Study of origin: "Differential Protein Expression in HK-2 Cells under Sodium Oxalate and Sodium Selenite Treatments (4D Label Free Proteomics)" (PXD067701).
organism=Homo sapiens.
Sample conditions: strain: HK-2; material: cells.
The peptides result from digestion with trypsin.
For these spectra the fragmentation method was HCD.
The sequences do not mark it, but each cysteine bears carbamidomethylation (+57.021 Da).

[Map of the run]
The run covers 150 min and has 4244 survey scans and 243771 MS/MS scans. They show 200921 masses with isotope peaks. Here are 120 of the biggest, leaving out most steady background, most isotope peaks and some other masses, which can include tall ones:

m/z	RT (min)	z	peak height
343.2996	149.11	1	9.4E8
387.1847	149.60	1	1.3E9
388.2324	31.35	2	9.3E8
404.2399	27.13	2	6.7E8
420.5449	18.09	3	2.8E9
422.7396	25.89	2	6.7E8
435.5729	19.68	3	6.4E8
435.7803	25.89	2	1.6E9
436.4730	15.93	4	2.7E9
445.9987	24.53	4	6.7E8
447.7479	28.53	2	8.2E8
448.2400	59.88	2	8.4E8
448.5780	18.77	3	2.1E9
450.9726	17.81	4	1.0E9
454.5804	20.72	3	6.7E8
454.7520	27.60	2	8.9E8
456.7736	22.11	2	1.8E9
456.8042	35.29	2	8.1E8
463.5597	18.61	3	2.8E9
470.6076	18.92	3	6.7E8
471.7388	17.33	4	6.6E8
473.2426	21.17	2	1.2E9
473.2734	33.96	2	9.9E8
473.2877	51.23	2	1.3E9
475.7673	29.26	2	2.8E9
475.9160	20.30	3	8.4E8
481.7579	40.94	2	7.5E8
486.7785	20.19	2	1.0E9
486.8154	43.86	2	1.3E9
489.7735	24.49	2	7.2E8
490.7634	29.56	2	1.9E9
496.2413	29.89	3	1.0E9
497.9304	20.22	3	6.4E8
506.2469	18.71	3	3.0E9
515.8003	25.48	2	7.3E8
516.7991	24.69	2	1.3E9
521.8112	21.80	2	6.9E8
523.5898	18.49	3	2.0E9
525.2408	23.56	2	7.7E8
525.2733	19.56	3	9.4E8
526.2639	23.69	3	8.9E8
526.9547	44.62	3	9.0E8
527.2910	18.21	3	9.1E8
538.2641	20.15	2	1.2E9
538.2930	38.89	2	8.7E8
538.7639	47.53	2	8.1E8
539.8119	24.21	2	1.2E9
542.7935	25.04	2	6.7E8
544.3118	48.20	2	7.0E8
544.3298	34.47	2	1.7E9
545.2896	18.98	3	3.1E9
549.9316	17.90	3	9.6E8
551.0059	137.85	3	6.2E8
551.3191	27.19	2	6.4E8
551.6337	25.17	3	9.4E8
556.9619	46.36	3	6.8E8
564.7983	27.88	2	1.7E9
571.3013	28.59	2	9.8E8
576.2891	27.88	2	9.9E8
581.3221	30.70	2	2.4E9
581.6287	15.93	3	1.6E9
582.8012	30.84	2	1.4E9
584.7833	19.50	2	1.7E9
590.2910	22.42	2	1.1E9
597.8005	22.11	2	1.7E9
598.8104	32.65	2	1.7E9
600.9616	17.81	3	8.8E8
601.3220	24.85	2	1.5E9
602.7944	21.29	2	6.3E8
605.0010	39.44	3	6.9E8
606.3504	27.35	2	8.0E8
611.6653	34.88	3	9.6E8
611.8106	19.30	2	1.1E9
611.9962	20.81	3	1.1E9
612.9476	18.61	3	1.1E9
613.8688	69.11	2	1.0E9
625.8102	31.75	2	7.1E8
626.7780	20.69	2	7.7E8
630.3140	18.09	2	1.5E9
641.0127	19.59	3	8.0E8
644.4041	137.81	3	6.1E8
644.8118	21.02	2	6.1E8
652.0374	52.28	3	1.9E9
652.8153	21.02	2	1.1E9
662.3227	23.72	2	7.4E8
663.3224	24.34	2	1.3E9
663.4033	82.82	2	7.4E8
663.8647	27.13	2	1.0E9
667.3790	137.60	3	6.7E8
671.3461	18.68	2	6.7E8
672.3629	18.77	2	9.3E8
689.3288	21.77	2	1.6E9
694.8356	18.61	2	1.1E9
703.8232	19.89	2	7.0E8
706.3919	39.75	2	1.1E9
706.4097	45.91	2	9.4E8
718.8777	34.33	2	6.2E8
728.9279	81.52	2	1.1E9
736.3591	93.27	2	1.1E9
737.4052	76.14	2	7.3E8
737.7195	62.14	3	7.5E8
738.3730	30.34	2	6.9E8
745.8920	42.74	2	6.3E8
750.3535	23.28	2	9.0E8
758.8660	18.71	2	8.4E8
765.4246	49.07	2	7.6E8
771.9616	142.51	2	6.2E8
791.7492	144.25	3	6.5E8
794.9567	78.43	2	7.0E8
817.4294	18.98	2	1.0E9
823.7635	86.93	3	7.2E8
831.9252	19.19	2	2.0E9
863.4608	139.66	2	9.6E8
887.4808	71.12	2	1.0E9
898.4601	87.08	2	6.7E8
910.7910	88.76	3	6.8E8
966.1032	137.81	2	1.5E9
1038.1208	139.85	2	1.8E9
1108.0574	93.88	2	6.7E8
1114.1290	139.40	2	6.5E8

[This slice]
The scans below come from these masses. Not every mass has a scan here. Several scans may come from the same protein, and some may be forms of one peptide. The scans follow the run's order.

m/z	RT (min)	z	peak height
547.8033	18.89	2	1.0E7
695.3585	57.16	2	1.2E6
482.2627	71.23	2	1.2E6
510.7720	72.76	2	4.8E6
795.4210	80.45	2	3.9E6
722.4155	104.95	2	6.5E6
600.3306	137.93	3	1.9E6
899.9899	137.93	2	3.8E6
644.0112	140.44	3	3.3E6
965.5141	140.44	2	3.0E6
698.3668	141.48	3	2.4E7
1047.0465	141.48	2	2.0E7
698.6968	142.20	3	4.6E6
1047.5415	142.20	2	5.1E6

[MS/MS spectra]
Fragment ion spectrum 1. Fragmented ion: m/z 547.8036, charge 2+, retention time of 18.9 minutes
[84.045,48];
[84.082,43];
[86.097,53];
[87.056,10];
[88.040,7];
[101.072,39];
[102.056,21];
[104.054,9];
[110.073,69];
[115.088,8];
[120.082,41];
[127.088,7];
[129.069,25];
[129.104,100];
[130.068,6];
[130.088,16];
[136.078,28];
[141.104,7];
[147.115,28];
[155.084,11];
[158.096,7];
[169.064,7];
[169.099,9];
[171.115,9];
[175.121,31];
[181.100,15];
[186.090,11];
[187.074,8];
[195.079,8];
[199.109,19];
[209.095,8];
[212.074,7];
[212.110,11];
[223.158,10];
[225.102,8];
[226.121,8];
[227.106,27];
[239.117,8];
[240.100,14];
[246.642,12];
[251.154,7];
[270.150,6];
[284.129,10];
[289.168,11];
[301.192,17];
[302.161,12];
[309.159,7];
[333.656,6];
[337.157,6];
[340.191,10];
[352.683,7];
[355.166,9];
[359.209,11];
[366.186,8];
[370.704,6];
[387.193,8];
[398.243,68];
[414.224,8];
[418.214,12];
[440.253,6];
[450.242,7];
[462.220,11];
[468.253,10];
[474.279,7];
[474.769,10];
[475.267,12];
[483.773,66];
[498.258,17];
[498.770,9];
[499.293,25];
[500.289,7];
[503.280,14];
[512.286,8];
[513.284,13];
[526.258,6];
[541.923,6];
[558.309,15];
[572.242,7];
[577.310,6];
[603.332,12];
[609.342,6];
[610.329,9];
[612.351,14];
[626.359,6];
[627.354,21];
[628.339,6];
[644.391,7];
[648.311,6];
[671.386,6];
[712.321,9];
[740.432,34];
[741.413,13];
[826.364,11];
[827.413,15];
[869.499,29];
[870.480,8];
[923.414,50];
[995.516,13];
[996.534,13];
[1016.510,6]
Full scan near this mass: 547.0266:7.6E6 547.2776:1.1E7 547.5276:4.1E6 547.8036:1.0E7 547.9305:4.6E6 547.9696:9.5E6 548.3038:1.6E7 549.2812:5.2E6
Ranking:
1. AGPELQTPPGK, probability 99%
Protein: Inner nuclear membrane protein Man1 (LEMD3, Q9Y2U8)
Explained peaks:
- imm. E-H2O, 84.05
- imm. K-NH3, 84.08
- imm. L/I, 86.10
- a2, 101.07
- imm. E, 102.06
- b2, 129.07
- y1-H2O, 129.10
- y1-NH3, 130.09
- y1, 147.12
- b3, 226.12
- int(GPE), 284.13
- y3, 301.19
- b4-H2O, 337.16
- int(PEL), 340.19
- b4, 355.17
- y4, 398.24
- a5, 440.25
- b5-H2O, 450.24
- b5, 468.25
- y9-H2O++, 474.77
- y9-NH3++, 475.27
- y9++, 483.77
- y5, 499.29
- y10-H2O++, 503.28
- y10++, 512.29
- y6-H2O, 609.34
- y6-NH3, 610.33
- y6, 627.35
- y7, 740.43
- y8, 869.50

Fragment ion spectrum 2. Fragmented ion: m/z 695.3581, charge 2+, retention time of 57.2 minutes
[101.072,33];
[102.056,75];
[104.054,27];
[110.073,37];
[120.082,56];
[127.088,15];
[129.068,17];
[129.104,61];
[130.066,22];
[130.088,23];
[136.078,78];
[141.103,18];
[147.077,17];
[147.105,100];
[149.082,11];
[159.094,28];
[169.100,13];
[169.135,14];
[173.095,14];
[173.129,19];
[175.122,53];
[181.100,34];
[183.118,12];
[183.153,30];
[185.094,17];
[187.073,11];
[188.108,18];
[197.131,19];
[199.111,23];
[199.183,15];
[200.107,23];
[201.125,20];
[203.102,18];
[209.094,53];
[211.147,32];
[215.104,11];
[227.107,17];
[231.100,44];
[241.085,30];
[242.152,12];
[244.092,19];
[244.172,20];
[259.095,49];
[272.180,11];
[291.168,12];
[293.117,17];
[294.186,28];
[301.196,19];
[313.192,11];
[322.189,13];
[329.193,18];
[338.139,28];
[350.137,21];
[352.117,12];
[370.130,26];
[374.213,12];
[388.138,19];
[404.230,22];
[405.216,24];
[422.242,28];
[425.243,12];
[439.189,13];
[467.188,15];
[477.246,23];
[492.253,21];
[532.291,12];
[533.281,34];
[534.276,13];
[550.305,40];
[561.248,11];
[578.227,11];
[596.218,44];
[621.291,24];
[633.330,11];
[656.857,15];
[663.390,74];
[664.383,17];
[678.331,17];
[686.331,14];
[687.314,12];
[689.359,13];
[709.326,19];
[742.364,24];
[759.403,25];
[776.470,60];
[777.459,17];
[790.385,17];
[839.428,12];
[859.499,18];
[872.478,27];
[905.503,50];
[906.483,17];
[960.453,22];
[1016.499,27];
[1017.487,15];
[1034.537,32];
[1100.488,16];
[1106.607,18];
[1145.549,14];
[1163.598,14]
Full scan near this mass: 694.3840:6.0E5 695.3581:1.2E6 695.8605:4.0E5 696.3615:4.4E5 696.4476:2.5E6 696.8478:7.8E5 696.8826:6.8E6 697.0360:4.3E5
Ranking:
1. EPEEELLQQFK, probability 99%
Protein: Inner nuclear membrane protein Man1 (LEMD3, Q9Y2U8)
Explained peaks:
- imm. Q, 101.07
- a1, 102.06
- imm. F, 120.08
- y1-H2O, 129.10
- y1-NH3, 130.09
- a2, 199.11
- b2-H2O, 209.09
- b2, 227.11
- y2, 294.19
- b3-H2O, 338.14
- int(EEE), 388.14
- y3-H2O, 404.23
- y3-NH3, 405.22
- y3, 422.24
- b4-H2O, 467.19
- y4-H2O, 532.29
- y4-NH3, 533.28
- y4, 550.31
- b5-H2O, 596.22
- y5, 663.39
- parent-H2O++, 686.33
- y6, 776.47
- y7, 905.50
- y8, 1034.54
- y9, 1163.60

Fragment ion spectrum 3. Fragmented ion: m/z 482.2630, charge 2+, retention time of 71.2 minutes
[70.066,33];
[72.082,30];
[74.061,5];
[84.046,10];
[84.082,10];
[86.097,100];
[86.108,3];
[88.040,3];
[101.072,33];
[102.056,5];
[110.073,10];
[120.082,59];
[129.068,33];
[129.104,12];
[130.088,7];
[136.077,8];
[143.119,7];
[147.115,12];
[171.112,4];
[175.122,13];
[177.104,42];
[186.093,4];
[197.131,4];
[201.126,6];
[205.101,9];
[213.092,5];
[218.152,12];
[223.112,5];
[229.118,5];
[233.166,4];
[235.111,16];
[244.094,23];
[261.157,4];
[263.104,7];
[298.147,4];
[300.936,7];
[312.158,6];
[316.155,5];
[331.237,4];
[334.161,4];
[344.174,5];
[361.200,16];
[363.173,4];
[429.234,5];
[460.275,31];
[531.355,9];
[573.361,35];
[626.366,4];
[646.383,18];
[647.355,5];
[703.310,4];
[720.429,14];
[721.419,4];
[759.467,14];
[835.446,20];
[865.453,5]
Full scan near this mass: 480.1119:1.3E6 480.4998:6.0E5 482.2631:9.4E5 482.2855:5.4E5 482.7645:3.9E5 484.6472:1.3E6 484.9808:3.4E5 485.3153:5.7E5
Ranking:
1. GADFLVWR, probability 99%
Protein: Inner nuclear membrane protein Man1 (LEMD3, Q9Y2U8)
Explained peaks:
- imm. V, 72.08
- imm. L/I, 86.10
- imm. D, 88.04
- a2, 101.07
- imm. F, 120.08
- b2, 129.07
- y1, 175.12
- int(DF-CO), 235.11
- b3, 244.09
- int(DF), 263.10
- y2-NH3, 344.17
- y2, 361.20
- y3, 460.28
- y4, 573.36
- y5, 720.43
- y6, 835.45

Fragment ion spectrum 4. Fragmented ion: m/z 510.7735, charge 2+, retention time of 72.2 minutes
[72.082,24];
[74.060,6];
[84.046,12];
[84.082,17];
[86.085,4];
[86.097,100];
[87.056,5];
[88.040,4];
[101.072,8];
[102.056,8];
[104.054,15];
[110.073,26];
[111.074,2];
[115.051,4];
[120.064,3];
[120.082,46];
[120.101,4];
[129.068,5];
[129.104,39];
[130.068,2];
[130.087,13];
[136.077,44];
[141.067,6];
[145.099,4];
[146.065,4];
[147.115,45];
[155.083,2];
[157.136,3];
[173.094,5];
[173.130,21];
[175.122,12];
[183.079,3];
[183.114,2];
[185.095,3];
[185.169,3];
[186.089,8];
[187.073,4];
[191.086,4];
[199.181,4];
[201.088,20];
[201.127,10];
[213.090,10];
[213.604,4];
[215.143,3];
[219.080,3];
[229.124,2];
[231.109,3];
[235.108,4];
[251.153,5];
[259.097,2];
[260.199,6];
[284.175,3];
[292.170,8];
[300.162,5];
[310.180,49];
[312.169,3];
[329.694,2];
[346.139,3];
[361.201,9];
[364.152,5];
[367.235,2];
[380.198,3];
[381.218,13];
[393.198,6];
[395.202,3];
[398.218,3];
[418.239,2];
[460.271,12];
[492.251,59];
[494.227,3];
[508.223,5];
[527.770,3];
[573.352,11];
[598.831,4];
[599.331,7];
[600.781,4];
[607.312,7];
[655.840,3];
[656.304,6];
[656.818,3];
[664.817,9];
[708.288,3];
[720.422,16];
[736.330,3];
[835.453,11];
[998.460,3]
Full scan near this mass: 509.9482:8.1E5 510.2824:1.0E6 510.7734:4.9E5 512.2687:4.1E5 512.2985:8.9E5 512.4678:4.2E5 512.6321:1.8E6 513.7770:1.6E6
Relative to scan 3, the neutral mass is about 57.02 Da heavier. Recurring here: scan 3's y1, y2, y3, y4, y5 and y6. Moved by the same mass: that scan's b2 to 186.09 (b3 here).
Ranking:
1. GGADFLVWR, probability 90%
Protein: Inner nuclear membrane protein Man1 (LEMD3, Q9Y2U8)
Explained peaks:
- imm. V, 72.08
- imm. L/I, 86.10
- a2, 87.06
- imm. D, 88.04
- b2, 115.05
- imm. F, 120.08
- y1, 175.12
- b3, 186.09
- y2, 361.20
- y3, 460.27
- y4, 573.35
- y5, 720.42
- y6, 835.45

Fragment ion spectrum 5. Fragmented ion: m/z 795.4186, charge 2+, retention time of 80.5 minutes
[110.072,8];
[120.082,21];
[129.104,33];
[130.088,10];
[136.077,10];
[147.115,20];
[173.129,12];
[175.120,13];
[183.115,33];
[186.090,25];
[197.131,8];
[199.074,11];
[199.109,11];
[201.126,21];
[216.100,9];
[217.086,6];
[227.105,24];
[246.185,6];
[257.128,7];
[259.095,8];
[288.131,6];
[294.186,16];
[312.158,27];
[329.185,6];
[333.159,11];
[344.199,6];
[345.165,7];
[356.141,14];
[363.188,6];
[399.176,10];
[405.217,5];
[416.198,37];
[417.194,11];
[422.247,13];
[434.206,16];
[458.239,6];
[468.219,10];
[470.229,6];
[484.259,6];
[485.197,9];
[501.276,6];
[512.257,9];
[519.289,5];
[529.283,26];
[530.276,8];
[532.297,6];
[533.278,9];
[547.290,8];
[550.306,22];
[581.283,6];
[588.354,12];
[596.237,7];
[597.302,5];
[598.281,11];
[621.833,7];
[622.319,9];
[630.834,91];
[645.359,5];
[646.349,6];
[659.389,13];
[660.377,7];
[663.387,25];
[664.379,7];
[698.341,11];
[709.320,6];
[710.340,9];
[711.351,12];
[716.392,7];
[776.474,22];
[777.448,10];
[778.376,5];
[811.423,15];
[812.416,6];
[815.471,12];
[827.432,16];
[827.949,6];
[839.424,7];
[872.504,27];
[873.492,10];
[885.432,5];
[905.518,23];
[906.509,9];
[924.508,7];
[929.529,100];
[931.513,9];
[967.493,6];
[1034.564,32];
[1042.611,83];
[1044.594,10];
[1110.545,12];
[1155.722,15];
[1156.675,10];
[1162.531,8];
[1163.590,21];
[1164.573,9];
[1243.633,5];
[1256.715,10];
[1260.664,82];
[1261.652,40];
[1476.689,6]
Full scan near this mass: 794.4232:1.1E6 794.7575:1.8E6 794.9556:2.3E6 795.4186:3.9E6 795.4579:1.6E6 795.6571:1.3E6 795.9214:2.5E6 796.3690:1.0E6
Against scan 2, this peptide measures about 200.12 Da heavier. Shared peaks include that scan's y2, y3, y4, y5, y6 and y7.
Ranking:
1. LSEPEEELLQQFK, probability 99%
Protein: Inner nuclear membrane protein Man1 (LEMD3, Q9Y2U8)
Explained peaks:
- imm. F, 120.08
- y1-H2O, 129.10
- y1-NH3, 130.09
- y1, 147.12
- a2, 173.13
- b2-H2O, 183.12
- b2, 201.13
- y2, 294.19
- b3-H2O, 312.16
- y3-NH3, 405.22
- y3, 422.25
- int(EPEE), 485.20
- y4-H2O, 532.30
- y4-NH3, 533.28
- y4, 550.31
- int(PEEEL), 598.28
- y10-H2O++, 621.83
- y10-NH3++, 622.32
- y10++, 630.83
- y5, 663.39
- y6, 776.47
- y7, 905.52
- y8, 1034.56
- y10-NH3, 1243.63
- y10, 1260.66

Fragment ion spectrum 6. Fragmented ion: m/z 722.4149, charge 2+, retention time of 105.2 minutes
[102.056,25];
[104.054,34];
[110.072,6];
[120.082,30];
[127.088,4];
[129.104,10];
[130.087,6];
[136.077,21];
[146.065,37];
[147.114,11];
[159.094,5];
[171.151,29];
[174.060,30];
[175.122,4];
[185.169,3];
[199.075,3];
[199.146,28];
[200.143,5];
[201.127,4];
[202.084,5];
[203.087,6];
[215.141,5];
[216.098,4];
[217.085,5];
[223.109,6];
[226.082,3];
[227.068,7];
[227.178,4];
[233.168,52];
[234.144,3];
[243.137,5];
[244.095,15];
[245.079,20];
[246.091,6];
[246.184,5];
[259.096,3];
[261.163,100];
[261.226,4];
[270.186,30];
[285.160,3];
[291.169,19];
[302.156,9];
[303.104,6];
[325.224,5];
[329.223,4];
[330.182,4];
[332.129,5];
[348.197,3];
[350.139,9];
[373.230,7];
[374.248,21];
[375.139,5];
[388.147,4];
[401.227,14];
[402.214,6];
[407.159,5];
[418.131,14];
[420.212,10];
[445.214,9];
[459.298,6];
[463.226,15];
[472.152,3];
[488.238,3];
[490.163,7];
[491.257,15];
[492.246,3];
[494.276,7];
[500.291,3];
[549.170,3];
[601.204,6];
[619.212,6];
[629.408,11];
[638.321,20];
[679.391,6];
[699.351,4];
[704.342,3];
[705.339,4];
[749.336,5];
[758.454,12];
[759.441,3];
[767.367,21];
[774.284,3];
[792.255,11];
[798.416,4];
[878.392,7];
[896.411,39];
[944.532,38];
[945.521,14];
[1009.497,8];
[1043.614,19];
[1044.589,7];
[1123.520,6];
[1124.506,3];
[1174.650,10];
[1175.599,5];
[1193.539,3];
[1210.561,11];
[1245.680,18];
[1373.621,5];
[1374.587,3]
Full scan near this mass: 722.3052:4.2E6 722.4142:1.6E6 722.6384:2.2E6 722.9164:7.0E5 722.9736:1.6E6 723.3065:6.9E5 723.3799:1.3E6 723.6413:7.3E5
Ranking:
1. VVAMVWEGLNVVK, probability 99%
Protein: Nucleoside diphosphate kinase B (NME2, P22392) (or a close relative)
Explained peaks:
- imm. E, 102.06
- imm. M, 104.05
- y1-H2O, 129.10
- y1-NH3, 130.09
- y1, 147.11
- imm. W, 159.09
- a2, 171.15
- b2, 199.15
- y2, 246.18
- b3, 270.19
- int(GLN), 285.16
- int(VAM), 302.16
- a4, 373.23
- b4, 401.23
- y4, 459.30
- int(AMVW), 488.24
- b5, 500.29
- y6, 629.41
- y7, 758.45
- y8, 944.53
- y9, 1043.61
- y10, 1174.65
- y11, 1245.68

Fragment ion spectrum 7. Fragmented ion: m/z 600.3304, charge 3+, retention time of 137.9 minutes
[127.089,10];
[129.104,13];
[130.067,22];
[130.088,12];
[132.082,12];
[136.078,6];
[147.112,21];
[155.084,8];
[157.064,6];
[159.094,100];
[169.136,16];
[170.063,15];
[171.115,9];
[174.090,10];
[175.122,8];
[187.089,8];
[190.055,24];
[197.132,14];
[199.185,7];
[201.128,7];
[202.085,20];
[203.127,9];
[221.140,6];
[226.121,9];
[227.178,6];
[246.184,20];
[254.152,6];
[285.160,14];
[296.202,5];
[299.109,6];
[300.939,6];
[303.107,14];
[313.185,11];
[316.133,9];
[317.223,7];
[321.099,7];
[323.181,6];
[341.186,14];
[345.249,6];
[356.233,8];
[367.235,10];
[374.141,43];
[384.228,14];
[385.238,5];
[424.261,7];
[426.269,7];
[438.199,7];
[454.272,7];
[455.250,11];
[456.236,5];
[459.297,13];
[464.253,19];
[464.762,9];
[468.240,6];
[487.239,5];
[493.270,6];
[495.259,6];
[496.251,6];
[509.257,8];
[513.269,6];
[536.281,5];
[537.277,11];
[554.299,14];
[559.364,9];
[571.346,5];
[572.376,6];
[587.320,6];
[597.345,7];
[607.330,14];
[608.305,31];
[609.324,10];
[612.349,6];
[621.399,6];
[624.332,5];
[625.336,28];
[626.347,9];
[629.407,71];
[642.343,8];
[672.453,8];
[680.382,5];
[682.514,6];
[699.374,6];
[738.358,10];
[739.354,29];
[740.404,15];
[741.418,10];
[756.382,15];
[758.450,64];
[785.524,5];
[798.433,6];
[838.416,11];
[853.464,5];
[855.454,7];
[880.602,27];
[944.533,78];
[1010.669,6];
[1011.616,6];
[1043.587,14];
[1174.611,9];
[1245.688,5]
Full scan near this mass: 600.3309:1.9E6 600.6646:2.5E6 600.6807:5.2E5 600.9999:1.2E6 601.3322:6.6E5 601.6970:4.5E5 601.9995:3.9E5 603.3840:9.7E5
Compared with scan 6, this peptide measures about 355.15 Da heavier. Shared peaks include that scan's y1, y2, y4, y6, y7, y8 and y11. Shifted by that mass: scan 6's b2 to 554.30 (b6 here), b3 to 625.34 (b7 here), b4 to 756.38 (b8 here), b5 to 855.45 (b9 here).
Ranking:
1. NSGPVVAMVWEGLNVVK, probability 99%
Protein: Nucleoside diphosphate kinase B (NME2, P22392) (or a close relative)
Explained peaks:
- int(GP-CO), 127.09
- y1-H2O, 129.10
- y1-NH3, 130.09
- y1, 147.11
- int(GP), 155.08
- imm. W, 159.09
- int(PV-CO), 169.14
- int(VA), 171.12
- a2, 174.09
- int(PV), 197.13
- b2, 202.09
- y2, 246.18
- int(GPV), 254.15
- int(GLN), 285.16
- int(PVV), 296.20
- int(WE), 316.13
- int(SGPV), 341.19
- y3, 345.25
- int(GLNV), 384.23
- b5-NH3, 438.20
- y4, 459.30
- y8-NH3++, 464.25
- b6-H2O, 536.28
- b6-NH3, 537.28
- b6, 554.30
- y5, 572.38
- a7, 597.35
- b7-H2O, 607.33
- b7-NH3, 608.31
- b7, 625.34
- y6, 629.41
- b8-H2O, 738.36
- b8-NH3, 739.35
- y7-NH3, 741.42
- b8, 756.38
- y7, 758.45
- b9-NH3, 838.42
- b9, 855.45
- y8, 944.53
- y9, 1043.59
- y11, 1245.69

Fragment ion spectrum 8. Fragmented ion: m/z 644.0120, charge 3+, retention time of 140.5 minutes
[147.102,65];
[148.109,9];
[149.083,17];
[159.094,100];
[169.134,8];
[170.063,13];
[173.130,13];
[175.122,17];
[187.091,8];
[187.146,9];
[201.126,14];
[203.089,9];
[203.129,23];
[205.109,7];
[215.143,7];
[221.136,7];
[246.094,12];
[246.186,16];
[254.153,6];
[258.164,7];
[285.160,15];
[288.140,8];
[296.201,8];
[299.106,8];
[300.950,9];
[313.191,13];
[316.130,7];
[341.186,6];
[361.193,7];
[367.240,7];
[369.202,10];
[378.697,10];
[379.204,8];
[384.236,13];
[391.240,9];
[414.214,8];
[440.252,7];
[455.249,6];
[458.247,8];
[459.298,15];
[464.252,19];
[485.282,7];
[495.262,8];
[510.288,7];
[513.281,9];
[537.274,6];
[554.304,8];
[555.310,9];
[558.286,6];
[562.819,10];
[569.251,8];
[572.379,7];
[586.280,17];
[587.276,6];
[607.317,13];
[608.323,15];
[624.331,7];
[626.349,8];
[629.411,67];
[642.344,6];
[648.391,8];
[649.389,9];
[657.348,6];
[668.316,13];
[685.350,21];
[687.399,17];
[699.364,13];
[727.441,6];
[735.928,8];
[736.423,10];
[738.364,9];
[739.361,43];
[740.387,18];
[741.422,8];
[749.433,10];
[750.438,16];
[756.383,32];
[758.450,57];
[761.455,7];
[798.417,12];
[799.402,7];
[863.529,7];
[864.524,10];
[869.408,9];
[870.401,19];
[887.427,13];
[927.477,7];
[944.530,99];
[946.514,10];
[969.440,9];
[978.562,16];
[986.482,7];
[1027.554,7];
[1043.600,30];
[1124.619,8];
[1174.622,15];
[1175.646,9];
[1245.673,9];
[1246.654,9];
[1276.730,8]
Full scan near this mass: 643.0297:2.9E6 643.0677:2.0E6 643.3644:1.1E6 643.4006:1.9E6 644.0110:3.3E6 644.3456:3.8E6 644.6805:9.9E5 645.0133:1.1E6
Compared with scan 7, the neutral mass is about 131.04 Da heavier. Recurring here: that scan's y2, y4, y5, y6, y7, y8, y9 and y11. Moved by the same mass: scan 7's b6 to 685.35 (b7 here), b7 to 756.38 (b8 here), b8 to 887.43 (b9 here), b9 to 986.48 (b10 here).
Ranking:
1. MNSGPVVAMVWEGLNVVK, probability 99%
Protein: Nucleoside diphosphate kinase B (NME2, P22392) (or a close relative)
Explained peaks:
- imm. W, 159.09
- y3++, 173.13
- int(AM), 203.09
- b2, 246.09
- y2, 246.19
- int(GPV), 254.15
- int(GLN), 285.16
- int(PVV), 296.20
- int(NVV), 313.19
- int(WE), 316.13
- int(SGPV), 341.19
- int(PVVA), 367.24
- y4, 459.30
- y8-NH3++, 464.25
- b6-NH3, 569.25
- y5, 572.38
- b6, 586.28
- y6, 629.41
- a7, 657.35
- b7-NH3, 668.32
- b7, 685.35
- b8-H2O, 738.36
- b8-NH3, 739.36
- y7-NH3, 741.42
- b8, 756.38
- y7, 758.45
- b9-H2O, 869.41
- b9-NH3, 870.40
- b9, 887.43
- y8-NH3, 927.48
- y8, 944.53
- b10-NH3, 969.44
- b10, 986.48
- y9, 1043.60
- y10, 1174.62
- y11, 1245.67

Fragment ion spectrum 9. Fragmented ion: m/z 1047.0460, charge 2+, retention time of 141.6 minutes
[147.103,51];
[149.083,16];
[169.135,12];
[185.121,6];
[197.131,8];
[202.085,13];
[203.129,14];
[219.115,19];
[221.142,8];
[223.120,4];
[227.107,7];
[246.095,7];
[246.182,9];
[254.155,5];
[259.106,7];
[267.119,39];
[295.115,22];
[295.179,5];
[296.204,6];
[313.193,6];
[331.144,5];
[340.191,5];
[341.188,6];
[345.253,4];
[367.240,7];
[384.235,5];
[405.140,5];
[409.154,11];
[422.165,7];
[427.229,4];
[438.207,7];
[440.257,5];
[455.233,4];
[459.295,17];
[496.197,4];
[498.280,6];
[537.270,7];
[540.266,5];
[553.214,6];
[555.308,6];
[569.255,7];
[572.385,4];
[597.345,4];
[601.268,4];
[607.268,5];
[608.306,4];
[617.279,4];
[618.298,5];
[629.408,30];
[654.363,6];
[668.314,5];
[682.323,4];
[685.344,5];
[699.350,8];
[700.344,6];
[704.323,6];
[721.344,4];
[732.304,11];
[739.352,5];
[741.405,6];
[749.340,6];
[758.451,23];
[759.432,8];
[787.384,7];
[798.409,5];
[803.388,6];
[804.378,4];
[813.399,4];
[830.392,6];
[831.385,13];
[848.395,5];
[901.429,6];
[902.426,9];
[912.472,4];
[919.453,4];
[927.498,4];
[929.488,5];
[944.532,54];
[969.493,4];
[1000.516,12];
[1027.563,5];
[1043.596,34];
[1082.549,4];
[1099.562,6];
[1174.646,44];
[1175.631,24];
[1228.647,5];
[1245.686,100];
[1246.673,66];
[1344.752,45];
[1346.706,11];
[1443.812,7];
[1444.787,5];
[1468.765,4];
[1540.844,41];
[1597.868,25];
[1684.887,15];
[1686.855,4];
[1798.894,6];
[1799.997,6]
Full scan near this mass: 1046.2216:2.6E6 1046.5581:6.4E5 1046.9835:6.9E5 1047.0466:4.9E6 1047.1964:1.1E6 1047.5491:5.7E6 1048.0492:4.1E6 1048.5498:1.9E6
Compared with scan 8, the neutral mass is about 163.06 Da heavier. Shared peaks include scan 8's y4, y5, y6, y7, y8, y9, y10 and y11. Shifted by that mass: scan 8's b2 to 409.15 (b3 here), b6 to 749.34 (b7 here), b7 to 848.40 (b8 here), b8 to 919.45 (b9 here).
Ranking:
1. YMNSGPVVAMVWEGLNVVK, probability 99%
Protein: Nucleoside diphosphate kinase B (NME2, P22392) (or a close relative)
Explained peaks:
- int(PV-CO), 169.14
- int(PV), 197.13
- int(NS), 202.09
- int(MN), 246.10
- y2, 246.18
- int(GPV), 254.16
- int(NSG), 259.11
- a2, 267.12
- b2, 295.12
- int(NVV), 313.19
- int(SGPV), 341.19
- y3, 345.25
- int(PVVA), 367.24
- b3, 409.15
- y4, 459.30
- b4, 496.20
- int(PVVAM), 498.28
- b5, 553.21
- y5, 572.39
- int(PVVAMV), 597.35
- y6, 629.41
- a7, 721.34
- b7-NH3, 732.30
- y7-NH3, 741.41
- b7, 749.34
- y7, 758.45
- b8-H2O, 830.39
- b8-NH3, 831.39
- b8, 848.40
- b9-H2O, 901.43
- b9-NH3, 902.43
- b9, 919.45
- y8-NH3, 927.50
- y8, 944.53
- y9, 1043.60
- y10, 1174.65
- y11-NH3, 1228.65
- y11, 1245.69
- y12, 1344.75
- y13, 1443.81
- y14, 1540.84
- y15, 1597.87
- y16, 1684.89

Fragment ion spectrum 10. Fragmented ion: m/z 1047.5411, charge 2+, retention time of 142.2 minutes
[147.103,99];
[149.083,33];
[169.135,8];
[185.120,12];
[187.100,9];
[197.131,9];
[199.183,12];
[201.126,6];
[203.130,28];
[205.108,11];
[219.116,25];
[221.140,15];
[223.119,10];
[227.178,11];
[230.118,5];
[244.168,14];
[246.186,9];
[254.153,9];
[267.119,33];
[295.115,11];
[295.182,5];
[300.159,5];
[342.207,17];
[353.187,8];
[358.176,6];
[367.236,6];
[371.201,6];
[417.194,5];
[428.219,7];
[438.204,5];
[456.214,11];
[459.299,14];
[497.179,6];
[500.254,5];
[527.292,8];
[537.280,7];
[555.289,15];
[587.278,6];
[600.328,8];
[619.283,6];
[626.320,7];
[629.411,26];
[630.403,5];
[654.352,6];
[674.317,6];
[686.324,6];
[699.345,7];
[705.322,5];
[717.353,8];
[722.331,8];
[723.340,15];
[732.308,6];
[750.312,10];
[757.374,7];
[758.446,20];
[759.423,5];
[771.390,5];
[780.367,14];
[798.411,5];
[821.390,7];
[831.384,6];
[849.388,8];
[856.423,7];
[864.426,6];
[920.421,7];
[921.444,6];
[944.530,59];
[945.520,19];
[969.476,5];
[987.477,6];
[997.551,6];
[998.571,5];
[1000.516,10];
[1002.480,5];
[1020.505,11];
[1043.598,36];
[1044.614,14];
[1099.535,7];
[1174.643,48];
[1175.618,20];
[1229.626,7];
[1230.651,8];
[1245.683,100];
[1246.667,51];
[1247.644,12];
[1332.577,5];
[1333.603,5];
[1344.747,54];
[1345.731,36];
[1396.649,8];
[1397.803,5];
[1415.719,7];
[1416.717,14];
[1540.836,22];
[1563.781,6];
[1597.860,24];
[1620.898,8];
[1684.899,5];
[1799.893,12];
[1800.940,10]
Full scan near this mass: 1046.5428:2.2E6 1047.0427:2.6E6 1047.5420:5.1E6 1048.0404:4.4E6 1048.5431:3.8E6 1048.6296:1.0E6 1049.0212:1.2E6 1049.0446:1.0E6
Against scan 9, the neutral mass is about 0.99 Da heavier. Recurring here: that scan's y8, y9, y10, y11, y12, y14, y15 and y16. Shifted by that mass: that scan's b4 to 497.18, b8 to 849.39.
Ranking:
1. YMN(deam)SGPVVAMVWEGLNVVK, probability 98%
Protein: Nucleoside diphosphate kinase B (NME2, P22392) (or a close relative)
Explained peaks:
- y2, 246.19
- int(GPV), 254.15
- a2, 267.12
- b2, 295.12
- int(EGL), 300.16
- int(PVVA), 367.24
- y4, 459.30
- b4, 497.18
- y6, 629.41
- b7-H2O, 732.31
- b7, 750.31
- y7, 758.45
- a8, 821.39
- b8-H2O, 831.38
- b8, 849.39
- b9, 920.42
- y8, 944.53
- y9, 1043.60
- y10, 1174.64
- y11, 1245.68
- y12, 1344.75
- y14, 1540.84
- y15, 1597.86
- y16, 1684.90

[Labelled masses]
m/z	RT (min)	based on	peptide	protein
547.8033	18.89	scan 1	AGPELQTPPGK	LEMD3
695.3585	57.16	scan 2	EPEEELLQQFK	LEMD3
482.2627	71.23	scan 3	GADFLVWR	LEMD3
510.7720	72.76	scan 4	GGADFLVWR	LEMD3
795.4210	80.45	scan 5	LSEPEEELLQQFK	LEMD3
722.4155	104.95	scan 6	VVAMVWEGLNVVK	NME2 (or a close relative)
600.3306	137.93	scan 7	NSGPVVAMVWEGLNVVK	NME2 (or a close relative)
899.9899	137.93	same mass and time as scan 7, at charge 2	NSGPVVAMVWEGLNVVK	NME2 (or a close relative)
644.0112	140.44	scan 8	MNSGPVVAMVWEGLNVVK	NME2 (or a close relative)
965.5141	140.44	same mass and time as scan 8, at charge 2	MNSGPVVAMVWEGLNVVK	NME2 (or a close relative)
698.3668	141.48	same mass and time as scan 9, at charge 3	YMNSGPVVAMVWEGLNVVK	NME2 (or a close relative)
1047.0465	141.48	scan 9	YMNSGPVVAMVWEGLNVVK	NME2 (or a close relative)
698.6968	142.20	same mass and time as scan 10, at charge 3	YMN(deam)SGPVVAMVWEGLNVVK	NME2 (or a close relative)
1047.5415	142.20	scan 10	YMN(deam)SGPVVAMVWEGLNVVK	NME2 (or a close relative)

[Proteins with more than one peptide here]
- Scans 1, 2, 3, 4 and 5: 5 peptides of Inner nuclear membrane protein Man1 (LEMD3, Q9Y2U8). These scans cover residues 203-213, 446-458 and 738-746 of its 911 residues.
- Scans 6, 7, 8, 9 and 10: 4 peptides of Nucleoside diphosphate kinase B (NME2, P22392). These scans cover residues 67-85 of its 152 residues. Each could also come from a close relative.